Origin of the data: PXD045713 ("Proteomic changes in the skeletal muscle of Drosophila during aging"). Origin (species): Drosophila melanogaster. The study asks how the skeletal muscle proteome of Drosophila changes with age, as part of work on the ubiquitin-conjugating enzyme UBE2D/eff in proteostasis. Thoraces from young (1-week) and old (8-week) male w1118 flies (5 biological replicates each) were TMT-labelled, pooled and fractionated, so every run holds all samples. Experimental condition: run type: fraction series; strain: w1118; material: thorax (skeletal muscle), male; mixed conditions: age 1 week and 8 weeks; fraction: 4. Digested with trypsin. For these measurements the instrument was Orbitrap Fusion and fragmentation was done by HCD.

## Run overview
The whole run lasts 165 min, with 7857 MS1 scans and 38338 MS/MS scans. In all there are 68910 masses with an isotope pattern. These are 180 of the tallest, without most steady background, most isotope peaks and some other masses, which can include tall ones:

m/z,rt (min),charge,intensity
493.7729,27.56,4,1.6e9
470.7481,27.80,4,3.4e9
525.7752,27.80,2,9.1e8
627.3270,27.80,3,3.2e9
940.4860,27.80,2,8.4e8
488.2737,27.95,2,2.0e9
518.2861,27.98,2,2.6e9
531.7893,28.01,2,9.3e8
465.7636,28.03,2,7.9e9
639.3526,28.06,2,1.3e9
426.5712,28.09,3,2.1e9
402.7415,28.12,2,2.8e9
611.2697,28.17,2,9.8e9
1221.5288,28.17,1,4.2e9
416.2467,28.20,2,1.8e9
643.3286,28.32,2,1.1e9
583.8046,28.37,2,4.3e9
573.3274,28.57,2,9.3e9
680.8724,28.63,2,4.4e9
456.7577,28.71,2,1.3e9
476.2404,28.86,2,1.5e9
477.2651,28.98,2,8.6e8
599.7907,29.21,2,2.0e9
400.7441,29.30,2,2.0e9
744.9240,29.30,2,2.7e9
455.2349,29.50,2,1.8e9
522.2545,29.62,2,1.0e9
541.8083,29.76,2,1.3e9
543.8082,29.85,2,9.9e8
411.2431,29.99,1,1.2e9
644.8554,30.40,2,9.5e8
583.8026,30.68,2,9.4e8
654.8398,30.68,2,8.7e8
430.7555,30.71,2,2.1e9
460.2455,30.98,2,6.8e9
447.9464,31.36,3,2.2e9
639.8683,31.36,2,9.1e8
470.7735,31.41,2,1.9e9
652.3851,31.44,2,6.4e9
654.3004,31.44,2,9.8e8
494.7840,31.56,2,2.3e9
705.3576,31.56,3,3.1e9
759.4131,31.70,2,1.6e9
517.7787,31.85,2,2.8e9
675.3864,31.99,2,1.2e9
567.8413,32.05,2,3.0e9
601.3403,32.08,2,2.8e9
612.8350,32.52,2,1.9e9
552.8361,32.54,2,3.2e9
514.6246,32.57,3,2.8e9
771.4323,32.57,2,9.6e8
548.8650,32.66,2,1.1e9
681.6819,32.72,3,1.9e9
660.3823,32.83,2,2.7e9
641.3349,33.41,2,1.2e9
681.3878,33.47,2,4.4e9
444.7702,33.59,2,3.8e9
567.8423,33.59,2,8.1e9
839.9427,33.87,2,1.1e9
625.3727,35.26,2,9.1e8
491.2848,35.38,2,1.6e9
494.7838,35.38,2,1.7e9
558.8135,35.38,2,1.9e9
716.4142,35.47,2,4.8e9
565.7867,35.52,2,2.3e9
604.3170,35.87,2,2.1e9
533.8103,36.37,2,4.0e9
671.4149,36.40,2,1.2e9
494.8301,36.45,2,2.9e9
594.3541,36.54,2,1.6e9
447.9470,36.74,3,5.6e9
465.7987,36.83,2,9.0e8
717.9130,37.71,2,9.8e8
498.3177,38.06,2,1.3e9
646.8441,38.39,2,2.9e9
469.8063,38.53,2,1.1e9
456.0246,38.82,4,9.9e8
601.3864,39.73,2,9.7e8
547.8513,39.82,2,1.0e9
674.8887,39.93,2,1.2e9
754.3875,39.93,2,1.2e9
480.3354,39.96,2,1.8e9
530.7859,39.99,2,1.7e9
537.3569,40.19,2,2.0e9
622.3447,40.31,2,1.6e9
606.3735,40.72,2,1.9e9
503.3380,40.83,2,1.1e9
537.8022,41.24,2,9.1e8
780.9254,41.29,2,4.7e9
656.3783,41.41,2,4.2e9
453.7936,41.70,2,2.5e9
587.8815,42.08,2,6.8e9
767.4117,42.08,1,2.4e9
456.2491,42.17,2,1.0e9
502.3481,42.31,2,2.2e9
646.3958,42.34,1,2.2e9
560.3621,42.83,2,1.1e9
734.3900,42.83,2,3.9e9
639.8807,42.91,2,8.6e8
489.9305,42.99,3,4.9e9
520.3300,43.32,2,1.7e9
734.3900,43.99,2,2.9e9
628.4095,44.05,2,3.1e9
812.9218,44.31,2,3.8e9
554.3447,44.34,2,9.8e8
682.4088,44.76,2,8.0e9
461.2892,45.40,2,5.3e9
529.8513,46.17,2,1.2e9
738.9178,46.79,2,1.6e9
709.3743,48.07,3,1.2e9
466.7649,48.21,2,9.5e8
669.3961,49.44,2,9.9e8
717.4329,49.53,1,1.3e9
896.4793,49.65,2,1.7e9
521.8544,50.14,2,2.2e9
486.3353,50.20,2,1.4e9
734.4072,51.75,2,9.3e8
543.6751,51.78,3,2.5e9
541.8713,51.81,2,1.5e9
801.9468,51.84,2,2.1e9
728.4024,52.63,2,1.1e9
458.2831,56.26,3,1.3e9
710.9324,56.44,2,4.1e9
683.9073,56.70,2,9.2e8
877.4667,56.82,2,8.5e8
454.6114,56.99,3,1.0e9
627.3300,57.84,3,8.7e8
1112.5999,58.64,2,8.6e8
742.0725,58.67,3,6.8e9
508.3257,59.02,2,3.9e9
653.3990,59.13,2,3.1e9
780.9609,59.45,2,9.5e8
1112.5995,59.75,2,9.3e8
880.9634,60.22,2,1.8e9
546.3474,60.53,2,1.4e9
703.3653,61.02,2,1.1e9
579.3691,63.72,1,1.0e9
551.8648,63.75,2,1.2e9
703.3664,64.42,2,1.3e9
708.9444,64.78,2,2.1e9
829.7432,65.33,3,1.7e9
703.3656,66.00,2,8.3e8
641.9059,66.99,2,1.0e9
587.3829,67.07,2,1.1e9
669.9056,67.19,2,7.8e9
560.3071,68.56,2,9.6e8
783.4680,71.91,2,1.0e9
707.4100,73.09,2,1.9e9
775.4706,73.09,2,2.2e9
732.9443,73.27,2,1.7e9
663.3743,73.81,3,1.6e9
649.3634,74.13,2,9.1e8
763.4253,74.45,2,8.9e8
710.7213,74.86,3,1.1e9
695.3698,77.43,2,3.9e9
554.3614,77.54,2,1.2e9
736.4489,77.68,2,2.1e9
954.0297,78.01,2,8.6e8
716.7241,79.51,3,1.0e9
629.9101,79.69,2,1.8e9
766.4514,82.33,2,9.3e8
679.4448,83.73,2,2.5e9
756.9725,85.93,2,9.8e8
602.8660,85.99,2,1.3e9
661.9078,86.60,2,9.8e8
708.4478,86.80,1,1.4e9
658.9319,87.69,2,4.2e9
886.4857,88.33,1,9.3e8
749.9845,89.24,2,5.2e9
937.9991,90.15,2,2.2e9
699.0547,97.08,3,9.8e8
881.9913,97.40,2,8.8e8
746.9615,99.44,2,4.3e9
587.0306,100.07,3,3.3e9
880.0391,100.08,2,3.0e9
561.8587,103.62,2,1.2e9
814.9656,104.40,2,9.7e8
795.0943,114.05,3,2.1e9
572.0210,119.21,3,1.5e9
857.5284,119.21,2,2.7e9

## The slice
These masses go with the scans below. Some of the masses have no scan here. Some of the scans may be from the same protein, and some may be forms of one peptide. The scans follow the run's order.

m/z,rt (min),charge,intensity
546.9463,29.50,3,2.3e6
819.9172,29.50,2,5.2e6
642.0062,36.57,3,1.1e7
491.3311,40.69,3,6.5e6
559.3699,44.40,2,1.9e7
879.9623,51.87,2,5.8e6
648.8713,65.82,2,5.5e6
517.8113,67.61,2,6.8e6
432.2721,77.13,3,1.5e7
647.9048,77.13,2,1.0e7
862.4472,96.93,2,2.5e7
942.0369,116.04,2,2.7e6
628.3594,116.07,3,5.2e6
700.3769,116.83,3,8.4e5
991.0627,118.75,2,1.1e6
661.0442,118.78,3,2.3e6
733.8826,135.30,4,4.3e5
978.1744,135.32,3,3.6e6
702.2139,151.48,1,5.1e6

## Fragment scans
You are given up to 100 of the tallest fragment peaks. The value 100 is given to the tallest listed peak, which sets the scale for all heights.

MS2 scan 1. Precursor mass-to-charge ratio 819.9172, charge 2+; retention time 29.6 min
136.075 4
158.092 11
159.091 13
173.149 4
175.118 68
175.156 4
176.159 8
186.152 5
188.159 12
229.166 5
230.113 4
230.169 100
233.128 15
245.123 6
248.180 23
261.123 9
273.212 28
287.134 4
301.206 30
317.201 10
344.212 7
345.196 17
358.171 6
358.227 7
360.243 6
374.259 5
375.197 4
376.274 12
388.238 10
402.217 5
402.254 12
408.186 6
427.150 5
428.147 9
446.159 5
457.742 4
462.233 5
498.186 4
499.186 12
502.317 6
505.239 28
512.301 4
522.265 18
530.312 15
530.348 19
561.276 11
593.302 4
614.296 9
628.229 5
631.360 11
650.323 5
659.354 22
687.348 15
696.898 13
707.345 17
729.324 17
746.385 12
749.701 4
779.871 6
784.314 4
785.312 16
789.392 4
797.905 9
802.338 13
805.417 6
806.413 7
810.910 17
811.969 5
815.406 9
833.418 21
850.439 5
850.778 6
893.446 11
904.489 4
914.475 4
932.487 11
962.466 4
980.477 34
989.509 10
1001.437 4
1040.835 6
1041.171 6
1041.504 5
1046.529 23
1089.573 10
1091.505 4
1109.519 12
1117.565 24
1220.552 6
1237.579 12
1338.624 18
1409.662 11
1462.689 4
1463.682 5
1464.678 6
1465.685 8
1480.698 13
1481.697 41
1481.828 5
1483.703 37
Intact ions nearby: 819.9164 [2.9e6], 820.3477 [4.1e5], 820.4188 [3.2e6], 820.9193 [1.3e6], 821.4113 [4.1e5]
Identified fragments: y1 175.12, y4 522.27, y5 593.30, y6 650.32, y7 707.35, y8 806.41, y9 893.45, y10 980.48, y11 1109.52, y12 1237.58, y13 1338.62, b1 301.21, b2 402.25, b3 530.31, b4 659.35, b5 746.39, b6 833.42, b7 932.49, b8 989.51, b9 1046.53, b10 1117.57, y1-NH3 158.09, y2-NH3 245.12, y3-NH3 408.19, y4-NH3 505.24, y8-NH3 789.39, y10-H2O 962.47, y11-H2O 1091.51, y12-NH3 1220.55, b3-H2O 512.30, b6-H2O 815.41, b7-H2O 914.48, a1 273.21, a2 374.26, a3 502.32, a4 631.36, a7 904.49, a10 1089.57, parent-H2O^2 810.91, internal TQ 230.11, internal PY-CO 233.13, internal PY 261.12, imm. Y 136.08, tag ion 230.17
Possible identities: {"[+229.1629]-ATQESSVGGAPYSR": 0.99}
From: Nahoda protein (nahoda, Q9GP66)

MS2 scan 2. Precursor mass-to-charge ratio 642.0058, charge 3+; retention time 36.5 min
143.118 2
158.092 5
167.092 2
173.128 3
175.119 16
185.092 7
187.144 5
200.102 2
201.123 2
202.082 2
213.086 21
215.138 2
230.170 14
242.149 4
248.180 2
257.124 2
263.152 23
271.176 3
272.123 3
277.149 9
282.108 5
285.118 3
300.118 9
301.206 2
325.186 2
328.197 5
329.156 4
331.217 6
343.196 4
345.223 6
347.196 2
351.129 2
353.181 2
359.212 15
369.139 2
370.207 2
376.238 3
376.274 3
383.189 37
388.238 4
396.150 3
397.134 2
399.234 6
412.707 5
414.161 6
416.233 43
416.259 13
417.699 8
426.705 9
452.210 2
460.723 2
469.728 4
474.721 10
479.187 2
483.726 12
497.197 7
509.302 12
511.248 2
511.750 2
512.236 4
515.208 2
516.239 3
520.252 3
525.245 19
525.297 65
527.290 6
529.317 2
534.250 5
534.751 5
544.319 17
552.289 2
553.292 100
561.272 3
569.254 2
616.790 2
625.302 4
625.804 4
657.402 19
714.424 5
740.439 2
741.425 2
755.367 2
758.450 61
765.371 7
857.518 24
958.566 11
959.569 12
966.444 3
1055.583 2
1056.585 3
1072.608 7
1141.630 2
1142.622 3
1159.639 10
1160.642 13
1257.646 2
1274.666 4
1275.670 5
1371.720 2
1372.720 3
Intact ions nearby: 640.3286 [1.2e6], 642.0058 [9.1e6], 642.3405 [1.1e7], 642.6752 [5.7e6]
Identified fragments: y1 175.12, y3 345.22, y4 416.26, y5 544.32, y6 657.40, y7 758.45, y8 857.52, y9 958.57, y10 1072.61, y11 1159.64, y12 1274.67, y13 1371.72, b1 359.21, b2 416.23, b3 553.29, b3^2 277.15, b5 765.37, b5^2 383.19, b6^2 426.71, b7 966.44, b7^2 483.73, b8^2 534.25, y1-NH3 158.09, y2-NH3 271.18, y3-NH3 328.20, y4-NH3 399.23, y5-NH3 527.29, y7-H2O 740.44, y7-NH3 741.43, y10-NH3 1055.58, y11-H2O 1141.63, y11-NH3 1142.62, y12-NH3 1257.65, b6-H2O^2 417.70, b7-H2O^2 474.72, b8-H2O^2 525.25, b10-H2O^2 625.30, a1 331.22, a2 388.24, a3 525.30, internal TV-CO 173.13, internal PD-CO 185.09, internal TL-CO 187.14, internal QA 200.10, internal TV 201.12, internal SN 202.08, internal PD 213.09, internal TL 215.14, internal LQ 242.15, internal QAG 257.12, internal PDS-H2O 282.11, internal PDS 300.12, internal TLQ-H2O 325.19, internal TLQ 343.20, internal LQAG 370.21, internal PDSN 414.16, internal PDSNT 515.21, tag ion 230.17, b8^2 iso1 534.75, b10-H2O^2 iso1 625.80, y9 iso1 959.57, y10-NH3 iso1 1056.59, y11 iso1 1160.64, y12 iso1 1275.67
Possible identities: {"[+229.1629]-EGHPDSNTVTLQAGLR": 0.99}
From: Voltage-dependent calcium channel type D subunit alpha-1 (Ca-alpha1D, Q24270)

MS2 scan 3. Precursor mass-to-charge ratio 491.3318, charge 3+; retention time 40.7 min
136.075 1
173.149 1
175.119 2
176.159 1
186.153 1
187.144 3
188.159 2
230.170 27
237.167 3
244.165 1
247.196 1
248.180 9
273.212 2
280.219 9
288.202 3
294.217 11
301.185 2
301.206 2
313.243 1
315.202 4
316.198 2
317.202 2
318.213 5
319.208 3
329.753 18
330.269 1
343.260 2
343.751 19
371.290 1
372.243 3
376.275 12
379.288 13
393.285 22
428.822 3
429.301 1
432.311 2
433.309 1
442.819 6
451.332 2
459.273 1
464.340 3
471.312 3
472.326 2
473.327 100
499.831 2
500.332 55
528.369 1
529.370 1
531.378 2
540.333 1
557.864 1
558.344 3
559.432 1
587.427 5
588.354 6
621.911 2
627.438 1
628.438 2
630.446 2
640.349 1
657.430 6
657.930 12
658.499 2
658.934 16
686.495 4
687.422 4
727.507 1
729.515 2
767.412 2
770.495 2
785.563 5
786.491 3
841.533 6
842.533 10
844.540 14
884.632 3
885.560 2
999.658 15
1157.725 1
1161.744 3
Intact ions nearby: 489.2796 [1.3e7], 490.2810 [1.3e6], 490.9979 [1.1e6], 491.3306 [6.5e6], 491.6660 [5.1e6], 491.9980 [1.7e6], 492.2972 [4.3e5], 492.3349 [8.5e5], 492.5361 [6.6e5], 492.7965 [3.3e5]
Identified fragments: y1 376.28, y2 473.33, y2^2 237.17, y5 786.49, y6 885.56, b1 587.43, b1^2 294.22, b2 686.50, b2^2 343.75, b5 999.66, b5^2 500.33, a1 559.43, a2 658.50, tag ion 230.17
Possible identities: {"[+229.1629]-K[+229.1629]VAIEPK[+229.1629]": 0.70}
From: Serine/threonine-protein phosphatase 4 regulatory subunit 2 (PPP4R2r, Q9W2U4), if the peptide is right

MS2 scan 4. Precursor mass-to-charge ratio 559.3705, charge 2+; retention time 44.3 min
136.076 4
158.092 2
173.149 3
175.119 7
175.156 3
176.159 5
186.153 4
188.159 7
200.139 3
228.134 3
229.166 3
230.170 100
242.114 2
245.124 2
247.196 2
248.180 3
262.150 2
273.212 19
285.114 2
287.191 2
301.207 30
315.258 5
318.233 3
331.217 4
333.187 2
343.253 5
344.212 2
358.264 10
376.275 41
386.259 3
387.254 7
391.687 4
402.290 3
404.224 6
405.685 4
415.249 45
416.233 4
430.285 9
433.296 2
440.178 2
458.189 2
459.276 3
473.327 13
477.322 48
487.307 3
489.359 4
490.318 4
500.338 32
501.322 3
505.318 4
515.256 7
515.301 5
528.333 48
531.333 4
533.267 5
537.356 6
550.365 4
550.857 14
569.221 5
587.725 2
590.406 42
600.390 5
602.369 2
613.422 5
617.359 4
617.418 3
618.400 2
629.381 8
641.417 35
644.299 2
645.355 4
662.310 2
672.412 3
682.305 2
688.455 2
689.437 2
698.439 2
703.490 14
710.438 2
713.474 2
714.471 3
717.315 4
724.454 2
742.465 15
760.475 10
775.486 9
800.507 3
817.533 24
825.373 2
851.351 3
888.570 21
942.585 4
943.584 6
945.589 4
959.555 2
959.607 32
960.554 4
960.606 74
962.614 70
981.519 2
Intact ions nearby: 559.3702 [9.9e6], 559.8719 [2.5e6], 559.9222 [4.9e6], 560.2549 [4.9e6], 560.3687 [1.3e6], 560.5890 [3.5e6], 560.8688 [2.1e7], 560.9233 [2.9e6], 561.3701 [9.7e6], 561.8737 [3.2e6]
Identified fragments: y1 376.28, y2 489.36, y4 617.42, y5 688.46, y6 775.49, b1 343.25, b2 430.29, b3 501.32, b5 629.38, b6 742.47, y1-H2O 358.26, y4-NH3 600.39, b6-H2O 724.45, a1 315.26, a2 402.29, a3 473.33, a6 714.47, parent-H2O^2 550.37, parent-NH3^2 550.86, tag ion 230.17
Possible identities: {"[+229.1629]-ISAGALK[+229.1629]": 0.40}
From: Rickets (rk, Q7KTA0), if the peptide is right

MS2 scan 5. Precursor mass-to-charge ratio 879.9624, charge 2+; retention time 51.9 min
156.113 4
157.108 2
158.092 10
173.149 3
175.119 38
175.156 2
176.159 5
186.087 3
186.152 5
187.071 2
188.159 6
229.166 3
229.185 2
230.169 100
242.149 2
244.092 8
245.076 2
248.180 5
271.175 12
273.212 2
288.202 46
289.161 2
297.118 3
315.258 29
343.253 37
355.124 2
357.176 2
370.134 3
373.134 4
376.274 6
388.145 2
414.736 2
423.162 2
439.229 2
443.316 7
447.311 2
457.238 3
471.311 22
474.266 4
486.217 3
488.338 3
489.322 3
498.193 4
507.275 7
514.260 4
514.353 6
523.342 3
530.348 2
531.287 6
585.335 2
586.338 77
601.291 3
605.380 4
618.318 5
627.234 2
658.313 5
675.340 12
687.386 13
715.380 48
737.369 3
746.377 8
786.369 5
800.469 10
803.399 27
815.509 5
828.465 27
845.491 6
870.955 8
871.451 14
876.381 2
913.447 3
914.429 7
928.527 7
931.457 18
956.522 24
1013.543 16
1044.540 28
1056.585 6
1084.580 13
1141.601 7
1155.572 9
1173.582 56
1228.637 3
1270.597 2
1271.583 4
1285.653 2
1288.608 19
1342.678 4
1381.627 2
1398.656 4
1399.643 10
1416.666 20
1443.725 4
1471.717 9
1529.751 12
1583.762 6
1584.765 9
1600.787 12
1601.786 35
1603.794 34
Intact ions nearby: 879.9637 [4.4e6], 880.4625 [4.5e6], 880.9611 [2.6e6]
Identified fragments: y1 175.12, y2 288.20, y4 474.27, y5 531.29, y6 618.32, y7 675.34, y8 746.38, y9 803.40, y10 931.46, y11 1044.54, y12 1173.58, y13 1288.61, y14 1416.67, b1 343.25, b2 471.31, b3 586.34, b4 715.38, b5 828.47, b6 956.52, b7 1013.54, b8 1084.58, b9 1141.60, b10 1228.64, b11 1285.65, b12 1342.68, b13 1471.72, y1-H2O 157.11, y1-NH3 158.09, y2-NH3 271.18, y4-NH3 457.24, y5-NH3 514.26, y6-NH3 601.29, y7-NH3 658.31, y9-NH3 786.37, y10-H2O 913.45, y10-NH3 914.43, y12-H2O 1155.57, y13-H2O 1270.60, y13-NH3 1271.58, y14-H2O 1398.66, y14-NH3 1399.64, a1 315.26, a2 443.32, a4 687.39, a5 800.47, a6 928.53, a8 1056.59, a13 1443.73, parent-H2O^2 870.96, parent-NH3^2 871.45, internal QG 186.09, internal GE 187.07, internal LQ 242.15, internal QD 244.09, internal DE 245.08, internal QDE-H2O 355.12, internal GGEL 357.18, internal QDE 373.13, internal QDEL 486.22, tag ion 230.17
Possible identities: {"[+229.1629]-LQDELQGAGSGGELR": 0.99}
From: Voltage-dependent calcium channel type D subunit alpha-1 (Ca-alpha1D, Q24270)

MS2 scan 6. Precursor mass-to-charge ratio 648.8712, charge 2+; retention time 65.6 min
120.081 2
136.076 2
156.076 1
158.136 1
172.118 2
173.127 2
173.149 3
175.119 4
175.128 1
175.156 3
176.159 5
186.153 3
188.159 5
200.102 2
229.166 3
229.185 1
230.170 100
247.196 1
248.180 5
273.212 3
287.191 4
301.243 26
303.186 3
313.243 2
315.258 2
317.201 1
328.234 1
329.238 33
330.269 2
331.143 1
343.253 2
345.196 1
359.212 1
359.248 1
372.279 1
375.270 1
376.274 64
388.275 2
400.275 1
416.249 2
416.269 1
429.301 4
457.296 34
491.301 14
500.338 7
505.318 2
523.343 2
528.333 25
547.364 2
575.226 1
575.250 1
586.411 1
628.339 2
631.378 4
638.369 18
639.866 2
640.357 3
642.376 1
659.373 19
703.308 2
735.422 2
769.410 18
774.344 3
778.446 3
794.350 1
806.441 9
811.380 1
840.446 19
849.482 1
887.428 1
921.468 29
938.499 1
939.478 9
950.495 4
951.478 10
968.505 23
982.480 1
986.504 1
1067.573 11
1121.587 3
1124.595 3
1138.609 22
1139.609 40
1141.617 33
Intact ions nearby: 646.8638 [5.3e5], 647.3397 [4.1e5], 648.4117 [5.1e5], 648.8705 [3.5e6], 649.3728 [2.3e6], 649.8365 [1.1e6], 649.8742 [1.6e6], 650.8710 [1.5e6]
Identified fragments: y1 376.27, y2 491.30, y3 638.37, y4 769.41, y5 840.45, y6 968.51, b1 329.24, b2 457.30, b3 528.33, b4 659.37, b5 806.44, b6 921.47, y1-NH3 359.25, y6-H2O 950.50, y6-NH3 951.48, a1 301.24, a2 429.30, a3 500.34, a4 631.38, a5 778.45, parent-H2O^2 639.87, parent-NH3^2 640.36, internal QA 200.10, internal QAM 331.14, imm. F 120.08, tag ion 230.17
Possible identities: {"[+229.1629]-VQAMFDK[+229.1629]": 0.99}
From: Nahoda protein (nahoda, Q9GP66)

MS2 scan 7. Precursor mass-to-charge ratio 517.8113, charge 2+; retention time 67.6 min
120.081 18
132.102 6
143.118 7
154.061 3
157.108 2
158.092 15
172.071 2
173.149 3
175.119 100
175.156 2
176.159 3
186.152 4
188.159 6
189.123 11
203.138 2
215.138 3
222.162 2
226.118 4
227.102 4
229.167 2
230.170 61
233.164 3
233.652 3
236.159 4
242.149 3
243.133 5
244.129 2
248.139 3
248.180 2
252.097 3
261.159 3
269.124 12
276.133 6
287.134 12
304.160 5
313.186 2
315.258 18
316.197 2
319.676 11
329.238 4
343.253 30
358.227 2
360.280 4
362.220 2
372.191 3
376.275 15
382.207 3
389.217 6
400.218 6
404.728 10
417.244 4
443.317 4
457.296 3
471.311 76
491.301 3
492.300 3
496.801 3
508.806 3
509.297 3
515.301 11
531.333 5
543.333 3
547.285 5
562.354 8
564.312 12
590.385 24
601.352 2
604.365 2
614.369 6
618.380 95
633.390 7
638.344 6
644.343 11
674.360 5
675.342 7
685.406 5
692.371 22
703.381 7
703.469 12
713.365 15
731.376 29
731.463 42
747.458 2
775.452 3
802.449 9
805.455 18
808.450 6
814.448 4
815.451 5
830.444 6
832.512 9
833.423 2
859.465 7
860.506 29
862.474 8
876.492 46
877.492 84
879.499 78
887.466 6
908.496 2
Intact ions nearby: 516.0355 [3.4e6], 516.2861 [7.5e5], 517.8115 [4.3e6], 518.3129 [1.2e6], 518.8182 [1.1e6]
Identified fragments: nothing assigned
Possible identities: unidentified

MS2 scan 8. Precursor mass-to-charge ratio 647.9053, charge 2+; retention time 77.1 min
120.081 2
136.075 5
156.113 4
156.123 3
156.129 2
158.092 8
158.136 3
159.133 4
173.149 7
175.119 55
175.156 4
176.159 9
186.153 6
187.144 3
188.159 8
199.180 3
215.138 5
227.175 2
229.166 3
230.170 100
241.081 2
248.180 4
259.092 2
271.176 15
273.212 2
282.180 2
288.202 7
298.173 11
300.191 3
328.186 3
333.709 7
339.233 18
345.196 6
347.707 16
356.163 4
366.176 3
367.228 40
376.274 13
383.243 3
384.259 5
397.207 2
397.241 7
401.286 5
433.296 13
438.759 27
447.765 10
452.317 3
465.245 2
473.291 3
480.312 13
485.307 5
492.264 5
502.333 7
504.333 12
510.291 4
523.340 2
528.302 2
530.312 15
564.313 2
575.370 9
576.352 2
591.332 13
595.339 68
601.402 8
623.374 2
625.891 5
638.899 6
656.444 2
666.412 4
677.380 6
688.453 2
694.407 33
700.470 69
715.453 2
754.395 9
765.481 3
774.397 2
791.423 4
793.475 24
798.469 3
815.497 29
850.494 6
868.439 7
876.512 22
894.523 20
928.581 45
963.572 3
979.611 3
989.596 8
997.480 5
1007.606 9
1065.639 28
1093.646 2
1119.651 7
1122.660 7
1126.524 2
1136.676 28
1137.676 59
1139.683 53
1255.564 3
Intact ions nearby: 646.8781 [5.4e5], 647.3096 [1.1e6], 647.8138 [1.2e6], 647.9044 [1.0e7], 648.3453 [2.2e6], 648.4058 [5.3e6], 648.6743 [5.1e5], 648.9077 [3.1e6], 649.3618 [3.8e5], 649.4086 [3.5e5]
Identified fragments: y1 175.12, y2 288.20, y3 401.29, y4 502.33, y5 601.40, y6 700.47, y7 815.50, y8 928.58, b1 367.23, b2 480.31, b3 595.34, b4 694.41, b4^2 347.71, b5 793.48, b5^2 397.24, b6 894.52, b6^2 447.77, b7 1007.61, y1-NH3 158.09, y2-NH3 271.18, y3-NH3 384.26, y4-NH3 485.31, y7-NH3 798.47, b6-H2O 876.51, b6-H2O^2 438.76, b7-H2O 989.60, a1 339.23, a2 452.32, a4 666.41, a5 765.48, a7 979.61, parent-H2O^2 638.90, internal TL-CO 187.14, internal LL-CO 199.18, internal TL 215.14, internal LL 227.18, internal VVT-H2O 282.18, internal VVT 300.19, internal LDV 328.19, tag ion 230.17
Possible identities: {"[+229.1629]-HLDVVTLLR": 0.99}
From: Voltage-dependent calcium channel type D subunit alpha-1 (Ca-alpha1D, Q24270)

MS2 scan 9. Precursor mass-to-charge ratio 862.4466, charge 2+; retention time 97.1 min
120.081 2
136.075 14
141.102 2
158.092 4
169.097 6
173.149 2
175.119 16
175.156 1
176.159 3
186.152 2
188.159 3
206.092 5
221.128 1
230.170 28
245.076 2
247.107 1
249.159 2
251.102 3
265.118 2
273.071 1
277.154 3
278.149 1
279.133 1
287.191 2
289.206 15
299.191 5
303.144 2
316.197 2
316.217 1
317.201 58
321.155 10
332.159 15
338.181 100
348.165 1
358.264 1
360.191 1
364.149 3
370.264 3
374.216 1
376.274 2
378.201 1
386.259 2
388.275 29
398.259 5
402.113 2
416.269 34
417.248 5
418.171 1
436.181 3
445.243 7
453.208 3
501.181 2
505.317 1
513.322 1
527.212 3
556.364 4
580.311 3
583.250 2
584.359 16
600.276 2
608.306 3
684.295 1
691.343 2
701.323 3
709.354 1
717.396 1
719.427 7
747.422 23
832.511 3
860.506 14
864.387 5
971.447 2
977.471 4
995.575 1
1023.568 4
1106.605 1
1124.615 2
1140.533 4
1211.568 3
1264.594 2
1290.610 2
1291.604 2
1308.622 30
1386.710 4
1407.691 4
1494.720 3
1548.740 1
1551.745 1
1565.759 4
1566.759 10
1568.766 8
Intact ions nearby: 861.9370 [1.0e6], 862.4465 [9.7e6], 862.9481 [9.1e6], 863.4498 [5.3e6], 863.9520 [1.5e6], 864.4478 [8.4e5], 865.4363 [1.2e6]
Identified fragments: y1 175.12, y2 338.18, y3 453.21, y4 600.28, y5 701.32, y6 864.39, y7 977.47, y8 1140.53, y9 1211.57, y10 1308.62, y11 1407.69, b1 317.20, b2 416.27, b3 513.32, b4 584.36, b5 747.42, b6 860.51, b7 1023.57, b8 1124.62, b10 1386.71, y1-NH3 158.09, y2-NH3 321.16, y3-NH3 436.18, y4-NH3 583.25, y5-NH3 684.30, y10-H2O 1290.61, y10-NH3 1291.60, b2-H2O 398.26, b8-H2O 1106.61, a1 289.21, a2 388.28, a4 556.36, a5 719.43, a6 832.51, a7 995.58, internal PA-CO 141.10, internal PA 169.10, internal YT-H2O 247.11, internal YL-CO 249.16, internal YT 265.12, internal YL 277.15, internal PAY 332.16, internal LYT-H2O 360.19, internal TFD 364.15, internal LYT 378.20, internal PAYL 445.24, internal YTFD 527.21, internal PAYLY 608.31, internal PAYLYT 709.35, imm. F 120.08, imm. Y 136.08, tag ion 230.17
Possible identities: {"[+229.1629]-SVPAYLYTFDYR": 0.99}
From: Glutactin (Glt, P33438)

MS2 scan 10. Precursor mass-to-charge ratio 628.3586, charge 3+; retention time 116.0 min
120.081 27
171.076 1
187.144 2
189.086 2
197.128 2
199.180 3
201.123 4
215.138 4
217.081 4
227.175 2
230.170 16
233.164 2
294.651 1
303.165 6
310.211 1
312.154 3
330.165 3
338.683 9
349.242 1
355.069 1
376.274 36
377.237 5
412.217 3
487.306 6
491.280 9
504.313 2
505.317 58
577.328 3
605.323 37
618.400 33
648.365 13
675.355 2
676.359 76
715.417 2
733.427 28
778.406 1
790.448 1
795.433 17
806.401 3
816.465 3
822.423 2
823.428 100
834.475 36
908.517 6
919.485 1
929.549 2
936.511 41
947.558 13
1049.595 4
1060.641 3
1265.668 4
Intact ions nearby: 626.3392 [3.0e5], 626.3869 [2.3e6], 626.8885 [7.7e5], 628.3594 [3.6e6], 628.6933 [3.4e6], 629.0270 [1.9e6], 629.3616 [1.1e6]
Identified fragments: y1 376.27, y2 505.32, y3 618.40, y4 733.43, y5 834.48, y6 947.56, y7 1060.64, b1 377.24, b2 491.28, b3 605.32, b4 676.36, b5 823.43, b6 936.51, b7 1049.60, b9 1265.67, y2-H2O 487.31, y4-H2O 715.42, y5-H2O 816.47, y6-H2O 929.55, b5-NH3 806.40, b6-NH3 919.49, a1 349.24, a3 577.33, a4 648.37, a5 795.43, a6 908.52, internal IT-CO 187.14, internal TD-CO 189.09, internal IT-H2O 197.13, internal II-CO 199.18, internal IT 215.14, internal TD 217.08, internal II 227.18, internal ITD-H2O 312.15, internal ITD 330.17, imm. F 120.08, tag ion 230.17
Possible identities: {"[+229.1629]-FNNAFIITDIEK[+229.1629]": 0.99}
From: RE02581p (Nrd1, Q5U158)

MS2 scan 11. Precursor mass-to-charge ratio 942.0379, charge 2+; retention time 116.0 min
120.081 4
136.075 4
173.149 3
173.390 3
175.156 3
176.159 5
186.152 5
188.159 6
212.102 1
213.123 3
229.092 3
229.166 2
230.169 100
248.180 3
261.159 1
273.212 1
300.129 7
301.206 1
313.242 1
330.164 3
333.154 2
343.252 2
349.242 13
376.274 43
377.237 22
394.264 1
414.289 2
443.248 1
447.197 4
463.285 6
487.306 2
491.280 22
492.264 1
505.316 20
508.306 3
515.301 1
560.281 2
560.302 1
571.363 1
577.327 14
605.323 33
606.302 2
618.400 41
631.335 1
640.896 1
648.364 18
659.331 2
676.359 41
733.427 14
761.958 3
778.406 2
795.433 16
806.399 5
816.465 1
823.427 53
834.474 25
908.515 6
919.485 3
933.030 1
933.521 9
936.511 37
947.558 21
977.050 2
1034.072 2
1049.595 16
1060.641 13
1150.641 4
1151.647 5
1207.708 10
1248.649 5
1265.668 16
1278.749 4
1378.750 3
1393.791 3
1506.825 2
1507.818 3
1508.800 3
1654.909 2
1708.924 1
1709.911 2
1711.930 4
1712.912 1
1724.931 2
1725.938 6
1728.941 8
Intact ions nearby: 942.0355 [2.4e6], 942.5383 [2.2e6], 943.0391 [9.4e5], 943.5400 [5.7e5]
Same neutral mass as scan 10, at another charge and at about the same time. Shared peaks include scan 10's b9, y1, y2, y3, y4, y5, y6 and y7.
Identified fragments: y1 376.27, y2 505.32, y3 618.40, y4 733.43, y5 834.47, y6 947.56, y7 1060.64, y8 1207.71, y9 1278.75, y11 1506.83, b1 377.24, b2 491.28, b3 605.32, b4 676.36, b5 823.43, b6 936.51, b7 1049.60, b8 1150.64, b9 1265.67, b10 1378.75, y2-H2O 487.31, y5-H2O 816.47, b4-NH3 659.33, b5-NH3 806.40, b6-NH3 919.49, b9-NH3 1248.65, a1 349.24, a2 463.29, a3 577.33, a4 648.36, a5 795.43, a6 908.52, parent-H2O^2 933.03, parent-NH3^2 933.52, internal NN 229.09, internal FI 261.16, internal NNA 300.13, internal ITD 330.16, internal NAF 333.15, internal IITD 443.25, internal NNAF 447.20, imm. F 120.08, tag ion 230.17, b8 iso1 1151.65, y11 iso1 1507.82
Possible identities: {"[+229.1629]-FNNAFIITDIEK[+229.1629]": 0.99}
From: RE02581p (Nrd1, Q5U158)

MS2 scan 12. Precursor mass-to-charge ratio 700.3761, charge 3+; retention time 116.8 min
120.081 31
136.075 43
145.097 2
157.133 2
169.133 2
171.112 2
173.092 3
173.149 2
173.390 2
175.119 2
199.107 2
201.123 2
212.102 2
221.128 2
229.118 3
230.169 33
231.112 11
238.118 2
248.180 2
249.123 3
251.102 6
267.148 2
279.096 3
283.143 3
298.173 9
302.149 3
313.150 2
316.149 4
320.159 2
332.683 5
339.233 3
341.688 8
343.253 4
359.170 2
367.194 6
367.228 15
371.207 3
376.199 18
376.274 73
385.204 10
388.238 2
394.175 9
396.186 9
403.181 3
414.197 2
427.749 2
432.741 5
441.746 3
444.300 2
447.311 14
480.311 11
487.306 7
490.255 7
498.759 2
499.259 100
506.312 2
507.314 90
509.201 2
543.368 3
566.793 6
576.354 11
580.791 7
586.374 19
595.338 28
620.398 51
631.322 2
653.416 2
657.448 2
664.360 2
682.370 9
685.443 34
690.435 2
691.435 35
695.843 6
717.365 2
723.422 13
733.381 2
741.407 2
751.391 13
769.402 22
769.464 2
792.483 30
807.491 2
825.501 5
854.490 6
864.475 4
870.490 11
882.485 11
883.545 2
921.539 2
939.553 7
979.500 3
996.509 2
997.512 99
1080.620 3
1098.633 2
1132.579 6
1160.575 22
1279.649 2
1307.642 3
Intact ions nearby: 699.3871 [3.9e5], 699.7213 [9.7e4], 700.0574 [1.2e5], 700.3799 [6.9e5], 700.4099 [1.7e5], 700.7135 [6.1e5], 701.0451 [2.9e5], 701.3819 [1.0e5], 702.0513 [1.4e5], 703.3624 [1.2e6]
Identified fragments: y1 376.27, y2 507.31, y3 620.40, y4 691.44, y5 792.48, y6 939.55, b1 367.23, b2 480.31, b3 595.34, b3^2 298.17, b4 682.37, b4^2 341.69, b5 769.40, b5^2 385.20, b6 882.49, b6^2 441.75, b7 997.51, b7^2 499.26, b8 1160.58, b8^2 580.79, b9 1307.64, y6-H2O 921.54, b4-H2O 664.36, b4-H2O^2 332.68, b5-H2O 751.39, b5-H2O^2 376.20, b6-H2O 864.48, b6-H2O^2 432.74, b7-H2O 979.50, b7-H2O^2 490.26, b10-H2O^2 695.84, a1 339.23, a5 741.41, a6 854.49, a8 1132.58, a9 1279.65, internal TA-CO 145.10, internal TA 173.09, internal SL 201.12, internal FT-CO 221.13, internal LD 229.12, internal FT-H2O 231.11, internal FT 249.12, internal DY-CO 251.10, internal DY 279.10, internal FTA-H2O 302.15, internal LDS 316.15, internal FTA 320.16, internal LDSS 403.18, imm. F 120.08, imm. Y 136.08, tag ion 230.17
Possible identities: {"[+229.1629]-HLDSSLDYFTALMK[+229.1629]": 0.99}
From: RE02581p (Nrd1, Q5U158)

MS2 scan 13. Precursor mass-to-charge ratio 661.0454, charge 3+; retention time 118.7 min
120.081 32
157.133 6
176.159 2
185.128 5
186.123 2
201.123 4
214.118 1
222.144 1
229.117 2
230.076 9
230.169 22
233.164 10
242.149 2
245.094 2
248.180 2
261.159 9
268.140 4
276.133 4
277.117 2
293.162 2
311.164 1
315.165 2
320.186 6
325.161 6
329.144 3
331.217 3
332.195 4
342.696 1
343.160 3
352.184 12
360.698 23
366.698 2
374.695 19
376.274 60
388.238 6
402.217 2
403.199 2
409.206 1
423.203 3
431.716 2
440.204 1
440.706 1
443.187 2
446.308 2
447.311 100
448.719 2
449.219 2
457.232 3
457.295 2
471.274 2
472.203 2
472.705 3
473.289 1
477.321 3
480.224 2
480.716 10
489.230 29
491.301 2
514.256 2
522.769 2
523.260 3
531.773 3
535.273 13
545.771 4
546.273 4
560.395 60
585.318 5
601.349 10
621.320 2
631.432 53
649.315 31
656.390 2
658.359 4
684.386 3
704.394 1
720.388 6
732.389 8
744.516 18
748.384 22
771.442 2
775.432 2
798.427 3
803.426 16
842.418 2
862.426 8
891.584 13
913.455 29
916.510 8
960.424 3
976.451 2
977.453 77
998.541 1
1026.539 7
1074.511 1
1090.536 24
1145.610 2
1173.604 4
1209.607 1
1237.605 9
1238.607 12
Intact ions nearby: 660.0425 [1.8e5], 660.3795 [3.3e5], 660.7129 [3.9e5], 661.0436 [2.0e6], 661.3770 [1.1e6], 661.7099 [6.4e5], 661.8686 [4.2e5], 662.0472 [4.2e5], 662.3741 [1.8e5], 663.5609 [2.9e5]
Identified fragments: y1 376.27, y2 447.31, y3 560.40, y4 631.43, y5 744.52, y6 891.58, b1 331.22, b2 388.24, b3 535.27, b4 649.32, b5 748.38, b6 862.43, b7 977.45, b8 1090.54, b9 1237.61, b3-CH4SO 471.27, b4-CH4SO 585.32, b5-CH4SO 684.39, b6-CH4SO 798.43, b7-CH4SO 913.46, b7-NH3 960.42, b8-CH4SO 1026.54, b9-CH4SO 1173.60, a4 621.32, a5 720.39, a9 1209.61, internal LA-CO 157.13, internal LA 185.13, internal NV-CO 186.12, internal DI-CO 201.12, internal NV 214.12, internal DI 229.12, internal ND 230.08, internal IF-CO 233.16, internal IF 261.16, internal VND 329.14, internal FLA 332.20, internal NDI 343.16, internal NVND 443.19, imm. F 120.08, tag ion 230.17, b9 iso1 1238.61
Possible identities: {"[+229.1629]-TGM[+15.9949]NVNDIFLAIAK[+229.1629]": 0.99}
From: Ras-related protein Rab5 (Rab5, Q9V3I2)

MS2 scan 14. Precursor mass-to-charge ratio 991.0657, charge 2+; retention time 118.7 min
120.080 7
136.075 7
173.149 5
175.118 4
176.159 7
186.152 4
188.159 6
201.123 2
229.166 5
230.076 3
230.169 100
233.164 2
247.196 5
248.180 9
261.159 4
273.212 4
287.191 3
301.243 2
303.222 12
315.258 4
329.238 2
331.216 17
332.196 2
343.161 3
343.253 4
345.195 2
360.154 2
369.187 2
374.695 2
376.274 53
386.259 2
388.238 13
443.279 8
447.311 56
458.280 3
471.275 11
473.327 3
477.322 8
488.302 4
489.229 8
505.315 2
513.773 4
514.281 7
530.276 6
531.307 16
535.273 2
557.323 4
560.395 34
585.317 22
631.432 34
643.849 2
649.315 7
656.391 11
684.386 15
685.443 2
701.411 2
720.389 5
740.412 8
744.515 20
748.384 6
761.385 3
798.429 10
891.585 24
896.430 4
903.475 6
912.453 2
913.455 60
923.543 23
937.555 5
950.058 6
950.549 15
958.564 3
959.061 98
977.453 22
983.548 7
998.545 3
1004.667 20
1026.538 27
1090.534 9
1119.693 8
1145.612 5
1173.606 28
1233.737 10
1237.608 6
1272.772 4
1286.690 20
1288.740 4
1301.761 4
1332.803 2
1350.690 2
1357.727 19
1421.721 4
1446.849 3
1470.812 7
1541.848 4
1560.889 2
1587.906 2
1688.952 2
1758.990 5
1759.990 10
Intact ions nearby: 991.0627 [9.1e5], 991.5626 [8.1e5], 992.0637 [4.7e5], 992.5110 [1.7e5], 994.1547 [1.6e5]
Same neutral mass as scan 13, in a different charge state and at about the same time. The peaks in common include that scan's b8, b9, y1, y2, y3, y4, y5 and y6.
Identified fragments: y1 376.27, y2 447.31, y3 560.40, y4 631.43, y5 744.52, y6 891.59, y7 1004.67, y8 1119.69, y9 1233.74, y10 1332.80, y11 1446.85, b1 331.22, b2 388.24, b3 535.27, b4 649.32, b5 748.38, b7 977.45, b8 1090.53, b9 1237.61, b10 1350.69, b11 1421.72, b3-CH4SO 471.28, b4-CH4SO 585.32, b5-CH4SO 684.39, b6-CH4SO 798.43, b7-CH4SO 913.46, b8-CH4SO 1026.54, b9-CH4SO 1173.61, b10-CH4SO 1286.69, b11-CH4SO 1357.73, b12-CH4SO 1470.81, b13-CH4SO 1541.85, a1 303.22, a5 720.39, parent-CH4SO^2 959.06, internal FLA 332.20, internal NDI 343.16, imm. F 120.08, tag ion 230.17
Possible identities: {"[+229.1629]-TGM[+15.9949]NVNDIFLAIAK[+229.1629]": 0.99}
From: Ras-related protein Rab5 (Rab5, Q9V3I2)

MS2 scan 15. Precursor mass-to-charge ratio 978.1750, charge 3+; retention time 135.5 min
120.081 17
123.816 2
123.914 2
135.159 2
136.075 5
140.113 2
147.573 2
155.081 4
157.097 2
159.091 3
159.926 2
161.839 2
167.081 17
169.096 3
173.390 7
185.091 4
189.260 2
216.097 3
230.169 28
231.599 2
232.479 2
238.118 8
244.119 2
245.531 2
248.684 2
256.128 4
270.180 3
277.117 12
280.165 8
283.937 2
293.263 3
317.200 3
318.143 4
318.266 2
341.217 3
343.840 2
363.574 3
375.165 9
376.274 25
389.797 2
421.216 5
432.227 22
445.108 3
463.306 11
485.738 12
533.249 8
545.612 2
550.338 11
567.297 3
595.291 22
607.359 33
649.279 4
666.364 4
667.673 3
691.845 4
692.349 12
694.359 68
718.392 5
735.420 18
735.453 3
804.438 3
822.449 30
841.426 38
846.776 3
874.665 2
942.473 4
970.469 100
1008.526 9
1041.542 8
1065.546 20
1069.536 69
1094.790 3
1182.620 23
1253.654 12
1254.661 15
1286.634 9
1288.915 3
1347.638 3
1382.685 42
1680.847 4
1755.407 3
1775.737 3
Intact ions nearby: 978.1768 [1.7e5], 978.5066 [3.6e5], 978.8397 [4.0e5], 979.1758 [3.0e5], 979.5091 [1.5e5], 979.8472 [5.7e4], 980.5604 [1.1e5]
Identified fragments: y1 376.27, y2 463.31, y3 550.34, y4 607.36, y5 735.42, y6 822.45, y7 1008.53, y8 1065.55, y11 1382.69, y11^2 691.85, b1 317.20, b2 432.23, b3 595.29, b4 694.36, b5 841.43, b6 970.47, b7 1069.54, b8 1182.62, b9 1253.65, y5-NH3 718.39, y6-H2O 804.44, a3 567.30, a4 666.36, a6 942.47, a7 1041.54, internal PG 155.08, internal PS-CO 157.10, internal PS-H2O 167.08, internal AP 169.10, internal PS 185.09, internal SQ 216.10, internal APS-H2O 238.12, internal APS 256.13, internal FE 277.12, internal PGY 318.14, internal PGYG 375.17, imm. F 120.08, imm. Y 136.08, imm. W 159.09, tag ion 230.17, b9 iso1 1254.66
Possible identities: {"[+229.1629]-SDYVFEVIAPSLPGYGWSQGSSK[+229.1629]": 0.99}
From: Epoxide hydrolase (Jheh2, Q8SZM7)

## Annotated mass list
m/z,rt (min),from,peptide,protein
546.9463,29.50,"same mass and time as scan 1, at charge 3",[+229.1629]-ATQESSVGGAPYSR,nahoda
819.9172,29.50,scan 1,[+229.1629]-ATQESSVGGAPYSR,nahoda
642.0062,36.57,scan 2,[+229.1629]-EGHPDSNTVTLQAGLR,Ca-alpha1D
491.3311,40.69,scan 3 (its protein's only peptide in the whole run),[+229.1629]-K[+229.1629]VAIEPK[+229.1629] (uncertain),"PPP4R2r, if the peptide is right (rests on one peptide)"
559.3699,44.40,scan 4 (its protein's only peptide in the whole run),[+229.1629]-ISAGALK[+229.1629] (only a guess),"Rickets (Q7KTA0), if the peptide is right (rests on one peptide)"
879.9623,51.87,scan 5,[+229.1629]-LQDELQGAGSGGELR,Ca-alpha1D
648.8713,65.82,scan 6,[+229.1629]-VQAMFDK[+229.1629],nahoda
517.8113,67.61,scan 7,not assigned,-
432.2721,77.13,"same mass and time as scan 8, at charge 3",[+229.1629]-HLDVVTLLR,Ca-alpha1D
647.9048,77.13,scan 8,[+229.1629]-HLDVVTLLR,Ca-alpha1D
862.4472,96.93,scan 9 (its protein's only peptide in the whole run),[+229.1629]-SVPAYLYTFDYR,Glt (rests on one peptide)
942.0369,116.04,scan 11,[+229.1629]-FNNAFIITDIEK[+229.1629],Nrd1
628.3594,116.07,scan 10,[+229.1629]-FNNAFIITDIEK[+229.1629],Nrd1
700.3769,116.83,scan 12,[+229.1629]-HLDSSLDYFTALMK[+229.1629],Nrd1
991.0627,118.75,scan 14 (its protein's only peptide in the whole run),[+229.1629]-TGM[+15.9949]NVNDIFLAIAK[+229.1629],Rab5 (rests on one peptide)
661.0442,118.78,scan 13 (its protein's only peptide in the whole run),[+229.1629]-TGM[+15.9949]NVNDIFLAIAK[+229.1629],Rab5 (rests on one peptide)
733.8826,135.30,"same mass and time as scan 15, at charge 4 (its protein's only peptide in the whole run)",[+229.1629]-SDYVFEVIAPSLPGYGWSQGSSK[+229.1629],Jheh2 (rests on one peptide)
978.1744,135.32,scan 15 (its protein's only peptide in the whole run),[+229.1629]-SDYVFEVIAPSLPGYGWSQGSSK[+229.1629],Jheh2 (rests on one peptide)
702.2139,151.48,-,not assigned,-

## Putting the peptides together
- Scans 1 and 6: 2 peptides of Nahoda protein (nahoda, Q9GP66). These scans cover residues 1000-1006 and 1212-1225 of its 1335 residues.
- Scans 2, 5 and 8: 3 peptides of Voltage-dependent calcium channel type D subunit alpha-1 (Ca-alpha1D, Q24270). These scans cover residues 1964-1972, 2092-2107 and 2232-2246 of its 2516 residues.
- Scans 10, 11 and 12: 2 peptides of RE02581p (Nrd1, Q5U158). These scans cover residues 207-220 and 1103-1114 of its 1147 residues.